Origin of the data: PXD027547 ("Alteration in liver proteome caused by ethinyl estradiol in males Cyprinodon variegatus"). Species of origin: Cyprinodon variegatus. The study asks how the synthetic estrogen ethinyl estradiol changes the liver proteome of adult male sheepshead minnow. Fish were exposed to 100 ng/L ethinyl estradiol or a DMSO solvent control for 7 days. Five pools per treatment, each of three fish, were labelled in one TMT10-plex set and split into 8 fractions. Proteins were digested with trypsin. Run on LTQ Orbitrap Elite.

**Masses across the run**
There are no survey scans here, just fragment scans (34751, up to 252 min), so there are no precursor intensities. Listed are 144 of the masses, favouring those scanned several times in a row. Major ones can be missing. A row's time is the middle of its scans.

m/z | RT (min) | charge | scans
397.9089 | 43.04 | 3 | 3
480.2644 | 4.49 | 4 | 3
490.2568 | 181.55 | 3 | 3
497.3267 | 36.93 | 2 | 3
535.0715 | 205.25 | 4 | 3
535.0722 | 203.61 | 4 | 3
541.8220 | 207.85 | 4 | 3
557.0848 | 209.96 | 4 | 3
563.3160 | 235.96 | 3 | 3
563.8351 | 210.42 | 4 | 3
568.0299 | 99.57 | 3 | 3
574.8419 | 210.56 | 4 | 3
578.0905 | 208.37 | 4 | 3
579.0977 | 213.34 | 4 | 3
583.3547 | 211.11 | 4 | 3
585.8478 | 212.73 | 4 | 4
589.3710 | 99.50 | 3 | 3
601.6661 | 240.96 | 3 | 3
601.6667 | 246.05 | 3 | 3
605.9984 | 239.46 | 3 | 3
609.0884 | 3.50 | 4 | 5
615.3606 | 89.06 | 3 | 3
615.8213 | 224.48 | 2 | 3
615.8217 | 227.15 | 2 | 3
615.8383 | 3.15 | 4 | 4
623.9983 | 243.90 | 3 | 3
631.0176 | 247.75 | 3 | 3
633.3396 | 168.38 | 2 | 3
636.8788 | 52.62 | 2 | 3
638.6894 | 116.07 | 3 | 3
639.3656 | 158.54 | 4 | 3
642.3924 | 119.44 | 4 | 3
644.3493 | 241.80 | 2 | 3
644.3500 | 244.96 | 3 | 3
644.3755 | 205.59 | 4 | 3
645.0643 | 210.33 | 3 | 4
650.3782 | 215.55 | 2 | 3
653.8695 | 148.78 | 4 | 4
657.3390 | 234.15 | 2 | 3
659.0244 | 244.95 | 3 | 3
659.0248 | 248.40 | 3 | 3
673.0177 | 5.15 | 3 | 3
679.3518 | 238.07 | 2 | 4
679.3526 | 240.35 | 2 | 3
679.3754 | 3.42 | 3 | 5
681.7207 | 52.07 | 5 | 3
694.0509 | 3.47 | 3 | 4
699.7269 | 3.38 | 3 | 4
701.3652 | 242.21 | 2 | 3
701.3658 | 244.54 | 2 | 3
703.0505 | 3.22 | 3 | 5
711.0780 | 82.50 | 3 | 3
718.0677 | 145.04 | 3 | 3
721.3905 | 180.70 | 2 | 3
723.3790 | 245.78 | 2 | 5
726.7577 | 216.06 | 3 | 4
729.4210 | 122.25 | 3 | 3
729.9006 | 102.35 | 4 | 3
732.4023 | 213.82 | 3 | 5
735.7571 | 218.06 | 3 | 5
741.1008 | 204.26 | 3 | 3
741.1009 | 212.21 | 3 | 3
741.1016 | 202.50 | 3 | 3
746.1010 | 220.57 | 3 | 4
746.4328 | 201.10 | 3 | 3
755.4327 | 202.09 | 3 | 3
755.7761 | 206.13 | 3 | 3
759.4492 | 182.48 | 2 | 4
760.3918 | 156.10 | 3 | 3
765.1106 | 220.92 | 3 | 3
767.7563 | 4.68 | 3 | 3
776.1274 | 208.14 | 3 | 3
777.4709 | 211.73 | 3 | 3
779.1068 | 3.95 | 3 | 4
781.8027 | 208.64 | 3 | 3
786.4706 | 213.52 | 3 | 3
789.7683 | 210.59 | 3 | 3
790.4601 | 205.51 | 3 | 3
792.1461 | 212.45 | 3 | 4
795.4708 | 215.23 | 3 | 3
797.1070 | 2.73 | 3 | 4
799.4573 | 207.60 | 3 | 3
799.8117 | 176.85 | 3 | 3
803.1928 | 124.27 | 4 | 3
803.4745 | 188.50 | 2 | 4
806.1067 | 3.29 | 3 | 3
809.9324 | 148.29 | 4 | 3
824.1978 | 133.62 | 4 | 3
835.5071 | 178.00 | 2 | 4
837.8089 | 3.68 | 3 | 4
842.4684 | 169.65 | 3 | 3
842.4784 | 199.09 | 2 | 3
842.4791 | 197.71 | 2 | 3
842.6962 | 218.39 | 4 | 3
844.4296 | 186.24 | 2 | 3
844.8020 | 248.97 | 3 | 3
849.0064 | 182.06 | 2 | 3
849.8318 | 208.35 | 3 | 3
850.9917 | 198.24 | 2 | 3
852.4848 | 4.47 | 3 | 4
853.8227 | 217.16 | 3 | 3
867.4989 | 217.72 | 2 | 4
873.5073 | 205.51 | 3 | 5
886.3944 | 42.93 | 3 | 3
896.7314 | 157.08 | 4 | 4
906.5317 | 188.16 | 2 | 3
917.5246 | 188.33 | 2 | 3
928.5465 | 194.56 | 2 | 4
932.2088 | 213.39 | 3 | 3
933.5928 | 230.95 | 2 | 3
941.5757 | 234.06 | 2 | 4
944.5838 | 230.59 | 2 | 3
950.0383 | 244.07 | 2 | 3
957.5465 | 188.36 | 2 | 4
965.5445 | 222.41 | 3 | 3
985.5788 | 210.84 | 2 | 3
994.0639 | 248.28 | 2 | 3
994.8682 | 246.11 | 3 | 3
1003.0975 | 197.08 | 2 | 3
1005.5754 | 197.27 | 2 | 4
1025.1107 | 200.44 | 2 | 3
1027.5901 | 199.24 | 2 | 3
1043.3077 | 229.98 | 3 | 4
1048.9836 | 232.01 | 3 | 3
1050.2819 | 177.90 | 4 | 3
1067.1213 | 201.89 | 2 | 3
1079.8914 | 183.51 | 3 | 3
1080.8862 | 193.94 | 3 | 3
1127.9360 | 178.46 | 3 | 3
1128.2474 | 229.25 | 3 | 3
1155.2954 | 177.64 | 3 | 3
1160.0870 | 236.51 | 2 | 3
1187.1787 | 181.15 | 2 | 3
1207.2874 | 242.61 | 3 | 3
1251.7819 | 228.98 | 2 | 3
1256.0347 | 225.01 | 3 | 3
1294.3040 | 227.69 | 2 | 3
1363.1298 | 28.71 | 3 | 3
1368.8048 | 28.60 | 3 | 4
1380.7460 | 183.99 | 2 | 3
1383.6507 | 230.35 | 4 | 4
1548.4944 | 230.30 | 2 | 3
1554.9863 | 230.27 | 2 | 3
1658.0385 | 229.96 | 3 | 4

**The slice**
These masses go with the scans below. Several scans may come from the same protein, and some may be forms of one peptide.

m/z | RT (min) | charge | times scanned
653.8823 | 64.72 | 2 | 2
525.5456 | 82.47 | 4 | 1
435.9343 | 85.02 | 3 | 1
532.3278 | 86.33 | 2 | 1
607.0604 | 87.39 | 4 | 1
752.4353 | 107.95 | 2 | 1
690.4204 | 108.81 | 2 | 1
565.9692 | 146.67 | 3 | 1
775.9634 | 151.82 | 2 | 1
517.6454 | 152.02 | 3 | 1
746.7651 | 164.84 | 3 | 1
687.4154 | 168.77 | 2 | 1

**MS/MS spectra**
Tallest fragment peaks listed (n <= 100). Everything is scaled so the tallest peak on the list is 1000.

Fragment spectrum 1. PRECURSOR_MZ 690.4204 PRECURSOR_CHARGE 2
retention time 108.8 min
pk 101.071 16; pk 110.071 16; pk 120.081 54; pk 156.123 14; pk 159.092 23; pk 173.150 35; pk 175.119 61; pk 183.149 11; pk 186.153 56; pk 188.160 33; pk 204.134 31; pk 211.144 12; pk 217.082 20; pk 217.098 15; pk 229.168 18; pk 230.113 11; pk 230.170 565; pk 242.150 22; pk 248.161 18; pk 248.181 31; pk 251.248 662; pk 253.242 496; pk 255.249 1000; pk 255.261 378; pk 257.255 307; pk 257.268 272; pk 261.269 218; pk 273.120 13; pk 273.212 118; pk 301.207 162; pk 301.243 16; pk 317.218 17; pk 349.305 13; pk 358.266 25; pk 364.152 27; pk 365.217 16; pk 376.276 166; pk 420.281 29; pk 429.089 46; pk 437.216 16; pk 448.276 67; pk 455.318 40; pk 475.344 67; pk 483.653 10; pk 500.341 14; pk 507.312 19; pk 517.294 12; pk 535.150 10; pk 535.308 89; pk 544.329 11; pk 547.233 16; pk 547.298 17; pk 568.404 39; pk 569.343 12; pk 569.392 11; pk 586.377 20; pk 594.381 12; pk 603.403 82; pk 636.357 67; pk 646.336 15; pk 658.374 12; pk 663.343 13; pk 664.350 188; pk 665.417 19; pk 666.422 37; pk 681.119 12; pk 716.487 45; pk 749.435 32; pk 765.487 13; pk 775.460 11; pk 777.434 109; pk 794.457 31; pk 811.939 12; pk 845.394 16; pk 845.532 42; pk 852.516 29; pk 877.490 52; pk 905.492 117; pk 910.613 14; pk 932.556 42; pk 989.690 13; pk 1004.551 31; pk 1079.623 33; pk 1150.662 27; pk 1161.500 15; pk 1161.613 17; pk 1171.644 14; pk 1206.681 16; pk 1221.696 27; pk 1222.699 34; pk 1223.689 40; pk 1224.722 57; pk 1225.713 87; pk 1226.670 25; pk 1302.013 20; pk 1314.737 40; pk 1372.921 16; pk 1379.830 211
Annotated peaks:
y1 376.276
y2 475.344
y3 603.403
y4 716.487
y5 845.532
y6 932.556
y7 1079.623
b1 301.207
b2 448.276
b3 535.308
b4 664.350
b5 777.434
b6 905.492
y1-18 358.266
y3-17 586.377
b3-18 517.294
b4-18 646.336
a1 273.212
a2 420.281
a3 507.312
a4 636.357
a5 749.435
parent 1379.830
internal FSE 364.152
Q immonium 101.071
F immonium 120.081
cleaved tag 230.170
Putative peptide: [TMT6plex]-AFSELQVK[TMT6plex] (prob. 99%)
Protein: Prefoldin subunit 1 (A0A3Q2D4U3)

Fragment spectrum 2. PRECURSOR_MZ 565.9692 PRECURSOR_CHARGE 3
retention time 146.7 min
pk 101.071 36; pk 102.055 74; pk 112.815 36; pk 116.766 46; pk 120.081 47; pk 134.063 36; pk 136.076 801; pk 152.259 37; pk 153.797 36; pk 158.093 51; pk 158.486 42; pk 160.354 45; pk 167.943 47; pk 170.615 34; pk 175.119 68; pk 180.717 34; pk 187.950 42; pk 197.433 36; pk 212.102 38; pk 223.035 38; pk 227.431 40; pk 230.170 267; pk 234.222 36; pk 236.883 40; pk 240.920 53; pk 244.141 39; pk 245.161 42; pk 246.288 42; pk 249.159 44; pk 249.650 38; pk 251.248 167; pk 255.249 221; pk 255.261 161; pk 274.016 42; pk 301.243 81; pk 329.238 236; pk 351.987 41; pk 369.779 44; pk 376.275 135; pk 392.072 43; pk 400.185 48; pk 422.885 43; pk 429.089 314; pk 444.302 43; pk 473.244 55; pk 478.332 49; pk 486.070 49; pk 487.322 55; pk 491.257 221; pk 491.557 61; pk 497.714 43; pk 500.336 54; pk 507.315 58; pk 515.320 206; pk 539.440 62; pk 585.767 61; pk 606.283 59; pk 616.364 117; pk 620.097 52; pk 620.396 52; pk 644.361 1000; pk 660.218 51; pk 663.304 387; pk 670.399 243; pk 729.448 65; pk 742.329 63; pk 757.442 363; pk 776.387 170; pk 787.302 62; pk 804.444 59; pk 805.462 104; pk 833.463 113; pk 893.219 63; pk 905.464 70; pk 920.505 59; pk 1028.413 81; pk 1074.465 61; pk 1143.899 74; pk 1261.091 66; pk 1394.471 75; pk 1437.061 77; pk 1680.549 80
Annotated peaks:
y1 175.119
y4 491.257
y5 606.283
y6 663.304
y7 776.387
b1 329.238
b2 515.320
b3 644.361
b4 757.442
b5 920.505
y1-17 158.093
y2-18 244.141
y4-18 473.244
a1 301.243
a2 487.322
a3 616.364
a4 729.448
Q immonium 101.071
E immonium 102.055
Y immonium 136.076
cleaved tag 230.170
Putative peptide: [TMT6plex]-VWELYIGDTQSR (prob. 99%)
Protein: Glycine N-methyltransferase (A0A3Q2CRK8)

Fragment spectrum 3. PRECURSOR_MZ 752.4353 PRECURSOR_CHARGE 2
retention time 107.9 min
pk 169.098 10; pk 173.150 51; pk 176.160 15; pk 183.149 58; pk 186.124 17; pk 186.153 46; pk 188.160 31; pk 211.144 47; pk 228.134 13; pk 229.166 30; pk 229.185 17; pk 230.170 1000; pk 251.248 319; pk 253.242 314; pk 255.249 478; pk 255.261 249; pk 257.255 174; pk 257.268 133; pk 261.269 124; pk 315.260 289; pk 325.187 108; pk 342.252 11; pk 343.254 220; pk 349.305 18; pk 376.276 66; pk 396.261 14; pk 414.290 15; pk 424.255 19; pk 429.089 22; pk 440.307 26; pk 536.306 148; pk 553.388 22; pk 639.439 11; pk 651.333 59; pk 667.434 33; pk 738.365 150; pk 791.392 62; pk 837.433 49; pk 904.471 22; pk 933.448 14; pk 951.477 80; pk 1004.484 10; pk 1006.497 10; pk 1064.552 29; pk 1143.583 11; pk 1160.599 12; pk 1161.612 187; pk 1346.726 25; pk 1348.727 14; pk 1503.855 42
Annotated peaks:
y1 376.276
y2 536.306
y3 651.333
y4 738.365
y5 837.433
y6 951.477
y7 1064.552
y8 1161.612
b1 343.254
b2 440.307
b3 553.388
b4 667.434
a1 315.260
a4 639.439
parent 1503.855
internal PLN 325.187
internal PLNV 424.255
cleaved tag 230.170
Putative peptide: [TMT6plex]-IPLNVSDC[Carbamidomethyl]K[TMT6plex] (prob. 99%)
Protein: Cysteine desulfurase (A0A3Q2CA31)

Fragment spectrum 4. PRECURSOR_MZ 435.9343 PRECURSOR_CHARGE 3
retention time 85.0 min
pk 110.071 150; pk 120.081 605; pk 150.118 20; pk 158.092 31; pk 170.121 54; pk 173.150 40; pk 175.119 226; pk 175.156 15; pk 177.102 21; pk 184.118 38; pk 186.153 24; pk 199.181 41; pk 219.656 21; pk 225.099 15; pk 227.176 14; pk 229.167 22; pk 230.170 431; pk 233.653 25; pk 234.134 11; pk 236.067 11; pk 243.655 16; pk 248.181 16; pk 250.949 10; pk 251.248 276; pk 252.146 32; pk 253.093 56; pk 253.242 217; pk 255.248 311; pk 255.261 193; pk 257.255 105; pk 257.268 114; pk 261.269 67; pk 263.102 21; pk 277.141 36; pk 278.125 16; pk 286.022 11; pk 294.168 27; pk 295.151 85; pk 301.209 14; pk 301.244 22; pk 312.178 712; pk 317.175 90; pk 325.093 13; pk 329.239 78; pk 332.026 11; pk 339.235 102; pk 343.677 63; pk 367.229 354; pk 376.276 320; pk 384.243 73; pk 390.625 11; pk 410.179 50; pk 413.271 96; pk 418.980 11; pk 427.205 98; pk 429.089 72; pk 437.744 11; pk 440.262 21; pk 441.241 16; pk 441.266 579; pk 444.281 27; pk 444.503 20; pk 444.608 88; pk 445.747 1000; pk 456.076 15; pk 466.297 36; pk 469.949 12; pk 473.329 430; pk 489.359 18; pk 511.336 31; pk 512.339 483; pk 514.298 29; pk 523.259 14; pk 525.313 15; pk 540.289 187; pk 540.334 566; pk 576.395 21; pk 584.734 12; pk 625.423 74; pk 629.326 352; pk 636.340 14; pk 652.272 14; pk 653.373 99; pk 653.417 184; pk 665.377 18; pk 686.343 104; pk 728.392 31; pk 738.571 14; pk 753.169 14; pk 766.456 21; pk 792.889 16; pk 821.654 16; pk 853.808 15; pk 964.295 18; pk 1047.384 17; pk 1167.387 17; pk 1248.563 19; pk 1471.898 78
Annotated peaks:
y1 175.119
y2 312.178
y3 427.205
y4 540.289
y5 653.373
y6 766.456
b2 384.243
b3 441.266
b4 540.334
b5 653.417
y1-17 158.092
y2-18 294.168
y2-17 295.151
y3-17 410.179
y4-17 523.259
y5-17 636.340
a3 413.271
a4 512.339
a5 625.423
H immonium 110.071
cleaved tag 230.170
Putative peptide: [TMT6plex]-PGGVLIIDHR (prob. 99%)
Protein: Glycine N-methyltransferase (A0A3Q2CRK8)

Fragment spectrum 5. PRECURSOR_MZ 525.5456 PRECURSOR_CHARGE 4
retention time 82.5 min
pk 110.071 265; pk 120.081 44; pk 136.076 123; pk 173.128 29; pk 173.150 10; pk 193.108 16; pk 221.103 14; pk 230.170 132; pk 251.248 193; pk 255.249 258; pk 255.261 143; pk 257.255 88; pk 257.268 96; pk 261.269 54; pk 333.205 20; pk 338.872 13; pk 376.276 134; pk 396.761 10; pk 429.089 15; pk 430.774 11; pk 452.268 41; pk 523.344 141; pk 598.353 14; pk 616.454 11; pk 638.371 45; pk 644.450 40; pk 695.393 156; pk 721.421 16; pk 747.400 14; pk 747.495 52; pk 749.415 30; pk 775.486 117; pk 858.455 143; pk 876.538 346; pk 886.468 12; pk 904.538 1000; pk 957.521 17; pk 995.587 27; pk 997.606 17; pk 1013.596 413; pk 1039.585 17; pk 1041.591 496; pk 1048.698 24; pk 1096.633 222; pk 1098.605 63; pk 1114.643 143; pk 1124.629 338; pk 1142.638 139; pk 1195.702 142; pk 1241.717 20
Annotated peaks:
y1 376.276
y2 523.344
y3 638.371
y4 695.393
y5 858.455
y6 957.521
b2 644.450
b3 775.486
b4 904.538
b5 1041.591
b6 1142.638
b7 1241.717
b6-18 1124.629
a2 616.454
a3 747.495
a4 876.538
a5 1013.596
a6 1114.643
H immonium 110.071
F immonium 120.081
Y immonium 136.076
cleaved tag 230.170
Putative peptide: [TMT6plex]-GK[TMT6plex]MEHTVYGDFK[TMT6plex] (prob. 99%)
Protein: Glycine N-methyltransferase (A0A3Q2CRK8)

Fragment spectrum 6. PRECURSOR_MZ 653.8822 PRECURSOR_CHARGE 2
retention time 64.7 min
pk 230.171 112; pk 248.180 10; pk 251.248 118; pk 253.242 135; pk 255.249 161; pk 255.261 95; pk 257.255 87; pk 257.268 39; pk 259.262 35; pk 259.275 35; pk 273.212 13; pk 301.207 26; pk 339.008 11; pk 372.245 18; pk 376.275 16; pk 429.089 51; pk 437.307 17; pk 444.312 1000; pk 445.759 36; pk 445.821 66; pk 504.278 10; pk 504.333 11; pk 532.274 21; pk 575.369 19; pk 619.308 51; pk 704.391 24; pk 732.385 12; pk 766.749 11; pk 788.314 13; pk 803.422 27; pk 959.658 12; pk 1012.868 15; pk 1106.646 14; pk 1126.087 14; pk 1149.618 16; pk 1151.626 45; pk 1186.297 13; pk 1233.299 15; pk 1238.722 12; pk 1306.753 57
Annotated peaks:
y1 376.275
y2 504.333
y3 575.369
b1 301.207
b2 372.245
b3 532.274
b4 619.308
b5 732.385
b6 803.422
a1 273.212
a3 504.278
a5 704.391
parent 1306.753
cleaved tag 230.171
Putative peptide: [TMT6plex]-AAC[Carbamidomethyl]SIAQK[TMT6plex] (prob. 90%)
Protein: Cysteine desulfurase (A0A3Q2CA31)

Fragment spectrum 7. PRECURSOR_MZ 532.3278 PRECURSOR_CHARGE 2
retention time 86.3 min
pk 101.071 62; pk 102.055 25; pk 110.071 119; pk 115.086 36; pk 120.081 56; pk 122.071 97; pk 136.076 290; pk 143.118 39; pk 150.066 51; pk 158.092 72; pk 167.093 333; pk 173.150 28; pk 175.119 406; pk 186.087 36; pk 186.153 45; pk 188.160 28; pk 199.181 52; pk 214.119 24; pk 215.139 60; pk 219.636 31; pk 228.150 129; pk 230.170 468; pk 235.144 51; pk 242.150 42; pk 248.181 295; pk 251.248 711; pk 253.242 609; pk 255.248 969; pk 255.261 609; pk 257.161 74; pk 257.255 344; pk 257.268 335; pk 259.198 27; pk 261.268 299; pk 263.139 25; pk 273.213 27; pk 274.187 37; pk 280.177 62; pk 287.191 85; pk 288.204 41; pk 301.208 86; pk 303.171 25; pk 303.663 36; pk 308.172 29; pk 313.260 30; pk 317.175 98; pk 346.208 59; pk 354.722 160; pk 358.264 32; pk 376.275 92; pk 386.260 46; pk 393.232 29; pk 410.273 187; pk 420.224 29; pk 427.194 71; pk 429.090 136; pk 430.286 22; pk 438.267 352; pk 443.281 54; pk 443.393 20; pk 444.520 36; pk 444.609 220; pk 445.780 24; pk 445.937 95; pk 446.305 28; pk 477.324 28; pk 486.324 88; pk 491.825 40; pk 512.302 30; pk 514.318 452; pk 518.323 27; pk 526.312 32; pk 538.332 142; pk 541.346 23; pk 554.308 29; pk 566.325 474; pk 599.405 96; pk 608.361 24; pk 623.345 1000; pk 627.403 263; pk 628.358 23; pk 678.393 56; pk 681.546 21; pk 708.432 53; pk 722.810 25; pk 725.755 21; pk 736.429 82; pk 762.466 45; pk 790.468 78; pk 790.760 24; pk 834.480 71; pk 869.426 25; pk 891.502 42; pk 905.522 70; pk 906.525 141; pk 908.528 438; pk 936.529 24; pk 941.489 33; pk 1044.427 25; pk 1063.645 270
Annotated peaks:
y1 175.119
y2 274.187
y6 678.393
b1 287.191
b2 386.260
b3 443.281
b4 514.318
b5 627.403
b6 790.468
y1-17 158.092
y2-17 257.161
y3-17 420.224
a1 259.198
a2 358.264
a4 486.324
a5 599.405
a6 762.466
parent 1063.645
Y immonium 136.076
cleaved tag 230.170
Putative peptide: [TMT6plex]-GVGALYVR (prob. 90%)
Protein: Cysteine desulfurase (A0A3Q2CA31)

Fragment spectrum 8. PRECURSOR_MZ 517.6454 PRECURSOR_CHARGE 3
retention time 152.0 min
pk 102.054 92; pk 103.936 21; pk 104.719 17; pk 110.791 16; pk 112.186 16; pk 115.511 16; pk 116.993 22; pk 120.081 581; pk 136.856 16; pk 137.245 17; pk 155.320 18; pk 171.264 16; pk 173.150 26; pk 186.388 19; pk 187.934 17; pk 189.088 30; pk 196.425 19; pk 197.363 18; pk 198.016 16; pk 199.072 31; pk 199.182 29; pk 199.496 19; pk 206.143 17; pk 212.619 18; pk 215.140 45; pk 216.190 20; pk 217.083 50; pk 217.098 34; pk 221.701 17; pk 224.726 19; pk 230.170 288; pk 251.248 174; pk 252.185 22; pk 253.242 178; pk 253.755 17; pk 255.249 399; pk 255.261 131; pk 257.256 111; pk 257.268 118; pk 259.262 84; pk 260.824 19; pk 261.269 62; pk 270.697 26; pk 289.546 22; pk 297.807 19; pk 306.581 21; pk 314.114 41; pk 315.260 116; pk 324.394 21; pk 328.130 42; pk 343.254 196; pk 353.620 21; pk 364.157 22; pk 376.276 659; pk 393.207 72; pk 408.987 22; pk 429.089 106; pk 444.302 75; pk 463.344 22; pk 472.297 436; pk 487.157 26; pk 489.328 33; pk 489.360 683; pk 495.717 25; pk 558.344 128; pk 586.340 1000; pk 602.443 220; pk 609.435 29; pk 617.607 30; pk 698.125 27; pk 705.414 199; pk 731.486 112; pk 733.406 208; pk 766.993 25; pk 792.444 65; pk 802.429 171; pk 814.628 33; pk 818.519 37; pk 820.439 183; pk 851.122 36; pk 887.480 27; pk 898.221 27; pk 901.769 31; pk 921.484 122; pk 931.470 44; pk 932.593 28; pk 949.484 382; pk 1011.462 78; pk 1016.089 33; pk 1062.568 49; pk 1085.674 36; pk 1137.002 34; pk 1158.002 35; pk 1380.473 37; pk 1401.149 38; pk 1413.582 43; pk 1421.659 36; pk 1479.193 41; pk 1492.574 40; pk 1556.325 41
Annotated peaks:
y1 376.276
y2 489.360
y3 602.443
y4 731.486
y5 818.519
b1 343.254
b2 472.297
b3 586.340
b4 733.406
b5 820.439
b6 949.484
b7 1062.568
b5-18 802.429
b6-18 931.470
a1 315.260
a2 444.302
a3 558.344
a4 705.414
a5 792.444
a6 921.484
internal SE-28 189.088
internal SE-18 199.072
internal SE 217.083
E immonium 102.054
F immonium 120.081
cleaved tag 230.170
Putative peptide: [TMT6plex]-LENFSELLK[TMT6plex] (prob. 99%)
Protein: Glycine N-methyltransferase (A0A3Q2CRK8)

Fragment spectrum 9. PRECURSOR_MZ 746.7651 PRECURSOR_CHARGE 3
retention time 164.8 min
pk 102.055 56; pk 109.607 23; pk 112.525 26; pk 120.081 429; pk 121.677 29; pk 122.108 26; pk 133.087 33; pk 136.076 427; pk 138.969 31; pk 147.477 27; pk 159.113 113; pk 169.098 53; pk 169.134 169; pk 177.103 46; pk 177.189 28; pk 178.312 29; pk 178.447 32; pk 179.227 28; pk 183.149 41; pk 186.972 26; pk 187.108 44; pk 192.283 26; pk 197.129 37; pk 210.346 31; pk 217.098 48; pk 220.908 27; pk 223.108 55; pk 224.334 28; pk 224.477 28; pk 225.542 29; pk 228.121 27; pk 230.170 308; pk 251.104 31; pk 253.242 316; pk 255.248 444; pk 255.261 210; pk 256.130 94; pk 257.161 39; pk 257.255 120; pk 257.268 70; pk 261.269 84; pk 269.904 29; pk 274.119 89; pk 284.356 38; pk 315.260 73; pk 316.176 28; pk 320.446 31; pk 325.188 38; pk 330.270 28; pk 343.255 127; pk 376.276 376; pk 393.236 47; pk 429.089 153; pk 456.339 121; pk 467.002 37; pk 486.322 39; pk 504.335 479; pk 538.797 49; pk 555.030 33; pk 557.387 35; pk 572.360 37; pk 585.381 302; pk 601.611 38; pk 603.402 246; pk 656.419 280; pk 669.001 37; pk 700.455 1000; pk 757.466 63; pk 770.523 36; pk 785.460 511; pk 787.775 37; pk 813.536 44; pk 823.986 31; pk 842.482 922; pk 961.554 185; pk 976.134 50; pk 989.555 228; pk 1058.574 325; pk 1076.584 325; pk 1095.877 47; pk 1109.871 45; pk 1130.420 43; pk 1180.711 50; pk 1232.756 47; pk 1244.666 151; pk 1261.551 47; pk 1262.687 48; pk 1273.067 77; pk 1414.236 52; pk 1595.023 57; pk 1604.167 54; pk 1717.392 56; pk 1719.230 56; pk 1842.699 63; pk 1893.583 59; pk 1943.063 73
Annotated peaks:
y1 376.276
y2 504.335
y3 603.402
y4 700.455
y5 813.536
b1 343.255
b2 456.339
b3 585.381
b4 656.419
b5 785.460
b6 842.482
b7 989.555
b8 1076.584
b10 1262.687
y2-18 486.322
b8-18 1058.574
b10-18 1244.666
a1 315.260
a3 557.387
a5 757.466
a7 961.554
internal SV-28 159.113
internal SV-18 169.098
internal PV-28 169.134
internal SV 187.108
internal PV 197.129
internal SY-28 223.108
internal SY 251.104
internal PVQ 325.188
E immonium 102.055
F immonium 120.081
Y immonium 136.076
cleaved tag 230.170
Putative peptide: [TMT6plex]-ILEAEGFSVSYLPVQK[TMT6plex] (prob. 99%)
Protein: Cysteine desulfurase (A0A3Q2CA31)

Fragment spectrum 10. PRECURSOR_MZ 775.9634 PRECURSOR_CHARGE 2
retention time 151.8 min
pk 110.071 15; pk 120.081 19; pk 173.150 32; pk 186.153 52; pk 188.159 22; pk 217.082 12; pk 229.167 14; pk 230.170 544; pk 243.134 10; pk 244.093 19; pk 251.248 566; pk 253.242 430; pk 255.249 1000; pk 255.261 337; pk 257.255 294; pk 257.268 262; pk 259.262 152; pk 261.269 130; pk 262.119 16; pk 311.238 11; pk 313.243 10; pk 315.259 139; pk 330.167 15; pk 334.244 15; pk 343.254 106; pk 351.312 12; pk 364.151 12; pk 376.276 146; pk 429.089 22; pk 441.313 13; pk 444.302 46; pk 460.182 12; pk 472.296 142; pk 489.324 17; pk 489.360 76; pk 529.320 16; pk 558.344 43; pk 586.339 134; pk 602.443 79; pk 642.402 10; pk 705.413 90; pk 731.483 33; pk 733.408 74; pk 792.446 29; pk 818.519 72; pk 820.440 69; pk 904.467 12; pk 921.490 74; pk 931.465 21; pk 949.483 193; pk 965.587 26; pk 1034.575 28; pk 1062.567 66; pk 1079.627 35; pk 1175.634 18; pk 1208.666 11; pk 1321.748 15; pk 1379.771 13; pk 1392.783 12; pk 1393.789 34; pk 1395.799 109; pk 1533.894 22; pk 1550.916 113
The same neutral mass as scan 8, in a different charge state and at about the same time. Shared peaks include that scan's b5, b6, b7, y1, y2, y3, y4 and y5.
Annotated peaks:
y1 376.276
y2 489.360
y3 602.443
y4 731.483
y5 818.519
y6 965.587
y7 1079.627
y8 1208.666
b1 343.254
b2 472.296
b3 586.339
b4 733.408
b5 820.440
b6 949.483
b7 1062.567
b6-18 931.465
a1 315.259
a2 444.302
a3 558.344
a4 705.413
a5 792.446
a6 921.490
a7 1034.575
parent 1550.916
internal SEL 330.167
internal FSE 364.151
F immonium 120.081
cleaved tag 230.170
Putative peptide: [TMT6plex]-LENFSELLK[TMT6plex] (prob. 99%)
Protein: Glycine N-methyltransferase (A0A3Q2CRK8)

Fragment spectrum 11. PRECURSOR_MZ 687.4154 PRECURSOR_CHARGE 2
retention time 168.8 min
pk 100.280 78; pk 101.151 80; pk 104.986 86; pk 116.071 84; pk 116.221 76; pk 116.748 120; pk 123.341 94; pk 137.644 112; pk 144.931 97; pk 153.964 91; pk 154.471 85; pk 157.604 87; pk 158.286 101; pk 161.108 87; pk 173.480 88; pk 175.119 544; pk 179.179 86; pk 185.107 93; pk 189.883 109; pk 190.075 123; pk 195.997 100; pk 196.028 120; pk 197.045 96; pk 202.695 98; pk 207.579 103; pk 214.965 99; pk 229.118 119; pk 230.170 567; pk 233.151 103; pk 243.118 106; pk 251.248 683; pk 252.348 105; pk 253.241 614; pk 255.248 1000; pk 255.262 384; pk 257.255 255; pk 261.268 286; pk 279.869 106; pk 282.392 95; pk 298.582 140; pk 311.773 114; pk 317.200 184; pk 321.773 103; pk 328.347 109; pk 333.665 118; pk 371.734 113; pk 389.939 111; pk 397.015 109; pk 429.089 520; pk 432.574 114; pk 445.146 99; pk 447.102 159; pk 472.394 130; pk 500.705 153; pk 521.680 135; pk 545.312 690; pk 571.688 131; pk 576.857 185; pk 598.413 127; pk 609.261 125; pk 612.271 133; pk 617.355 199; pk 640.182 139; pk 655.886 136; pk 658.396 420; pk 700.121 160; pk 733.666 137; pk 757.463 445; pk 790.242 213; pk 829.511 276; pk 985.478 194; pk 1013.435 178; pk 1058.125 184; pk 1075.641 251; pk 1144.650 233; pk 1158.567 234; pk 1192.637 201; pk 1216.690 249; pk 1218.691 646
Annotated peaks:
y1 175.119
y5 617.355
y7 829.511
b1 317.200
b3 545.312
b4 658.396
b5 757.463
cleaved tag 230.170
Putative peptide: [TMT6plex]-SLDLVESLLR (prob. 95%)
Protein: CCR4-NOT transcription complex subunit 1 (A0A3Q2EDJ4)

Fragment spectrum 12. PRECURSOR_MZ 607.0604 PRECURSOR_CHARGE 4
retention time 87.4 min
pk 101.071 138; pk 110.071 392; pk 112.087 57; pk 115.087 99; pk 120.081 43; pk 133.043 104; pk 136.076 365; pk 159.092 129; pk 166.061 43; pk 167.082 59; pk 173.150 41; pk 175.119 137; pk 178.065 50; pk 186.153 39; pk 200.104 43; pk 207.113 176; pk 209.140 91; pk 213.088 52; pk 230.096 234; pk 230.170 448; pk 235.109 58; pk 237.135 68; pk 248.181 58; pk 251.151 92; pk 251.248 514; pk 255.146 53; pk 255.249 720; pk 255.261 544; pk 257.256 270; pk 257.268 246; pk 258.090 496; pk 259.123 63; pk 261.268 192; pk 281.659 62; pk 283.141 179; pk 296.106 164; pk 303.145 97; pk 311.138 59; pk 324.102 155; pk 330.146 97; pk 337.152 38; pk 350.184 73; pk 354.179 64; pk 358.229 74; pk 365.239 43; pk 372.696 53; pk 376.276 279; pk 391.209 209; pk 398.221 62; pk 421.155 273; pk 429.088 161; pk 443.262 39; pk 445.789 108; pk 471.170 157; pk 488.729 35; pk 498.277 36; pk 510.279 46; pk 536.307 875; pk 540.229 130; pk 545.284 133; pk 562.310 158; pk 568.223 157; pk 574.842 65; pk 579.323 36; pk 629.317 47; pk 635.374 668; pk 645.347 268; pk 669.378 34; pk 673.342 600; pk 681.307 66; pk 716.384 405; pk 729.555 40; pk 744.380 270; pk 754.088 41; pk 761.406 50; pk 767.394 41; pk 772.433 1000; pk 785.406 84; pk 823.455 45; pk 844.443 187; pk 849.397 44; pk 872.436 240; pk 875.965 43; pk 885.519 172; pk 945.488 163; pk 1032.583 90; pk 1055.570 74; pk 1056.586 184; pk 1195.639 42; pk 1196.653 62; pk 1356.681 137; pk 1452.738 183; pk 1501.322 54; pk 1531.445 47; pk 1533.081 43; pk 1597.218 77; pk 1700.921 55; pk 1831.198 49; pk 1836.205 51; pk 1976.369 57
Annotated peaks:
y1 376.276
y2 536.307
y3 635.374
y4 772.433
y5 885.519
y5^2 443.262
y6 1032.583
y7 1195.639
y9 1452.738
y17^3 785.406
b2 235.109
b3 391.209
b5 545.284
b6 673.342
b7 744.380
b7^2 372.696
b8 872.436
a2 207.113
a6 645.347
a7 716.384
a8 844.443
internal PGQ 283.141
internal PGQA 354.179
internal FIH 398.221
internal PC[Carbamidomethyl]Y 421.155
internal C[Carbamidomethyl]YF 471.170
internal PC[Carbamidomethyl]YF 568.223
internal PC[Carbamidomethyl]YFI 681.307
Q immonium 101.071
H immonium 110.071
R-17 immonium 112.087
F immonium 120.081
C(cam) immonium 133.043
Y immonium 136.076
cleaved tag 230.170
Putative peptide: AYRPGQAQTPC[Carbamidomethyl]YFIHVC[Carbamidomethyl]K[TMT6plex] (prob. 99%)
Protein: Glycine N-methyltransferase (A0A3Q2CRK8)

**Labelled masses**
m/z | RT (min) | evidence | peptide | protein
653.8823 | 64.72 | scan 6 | [TMT6plex]-AAC[Carbamidomethyl]SIAQK[TMT6plex] | Cysteine desulfurase (A0A3Q2CA31)
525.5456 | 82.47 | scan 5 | [TMT6plex]-GK[TMT6plex]MEHTVYGDFK[TMT6plex] | Glycine N-methyltransferase (A0A3Q2CRK8)
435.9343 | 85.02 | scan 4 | [TMT6plex]-PGGVLIIDHR | Glycine N-methyltransferase (A0A3Q2CRK8)
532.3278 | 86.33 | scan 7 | [TMT6plex]-GVGALYVR | Cysteine desulfurase (A0A3Q2CA31)
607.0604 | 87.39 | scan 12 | AYRPGQAQTPC[Carbamidomethyl]YFIHVC[Carbamidomethyl]K[TMT6plex] | Glycine N-methyltransferase (A0A3Q2CRK8)
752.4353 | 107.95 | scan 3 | [TMT6plex]-IPLNVSDC[Carbamidomethyl]K[TMT6plex] | Cysteine desulfurase (A0A3Q2CA31)
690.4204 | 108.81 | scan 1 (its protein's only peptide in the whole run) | [TMT6plex]-AFSELQVK[TMT6plex] | Prefoldin subunit 1 (A0A3Q2D4U3) (rests on one peptide)
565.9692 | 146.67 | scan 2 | [TMT6plex]-VWELYIGDTQSR | Glycine N-methyltransferase (A0A3Q2CRK8)
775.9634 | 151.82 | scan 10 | [TMT6plex]-LENFSELLK[TMT6plex] | Glycine N-methyltransferase (A0A3Q2CRK8)
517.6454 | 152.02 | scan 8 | [TMT6plex]-LENFSELLK[TMT6plex] | Glycine N-methyltransferase (A0A3Q2CRK8)
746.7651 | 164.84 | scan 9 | [TMT6plex]-ILEAEGFSVSYLPVQK[TMT6plex] | Cysteine desulfurase (A0A3Q2CA31)
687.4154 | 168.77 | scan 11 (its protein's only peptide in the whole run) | [TMT6plex]-SLDLVESLLR | CCR4-NOT transcription complex subunit 1 (A0A3Q2EDJ4) (rests on one peptide)

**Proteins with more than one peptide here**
- Scans 2, 4, 5, 8, 10 and 12: 5 peptides of Glycine N-methyltransferase (A0A3Q2CRK8). These scans cover residues 31-42, 169-178, 250-258 and 263-292 of its 295 residues.
- Scans 3, 6, 7 and 9: 4 peptides of Cysteine desulfurase (A0A3Q2CA31). These scans cover residues 157-172, 232-240, 256-263 and 298-305 of its 449 residues.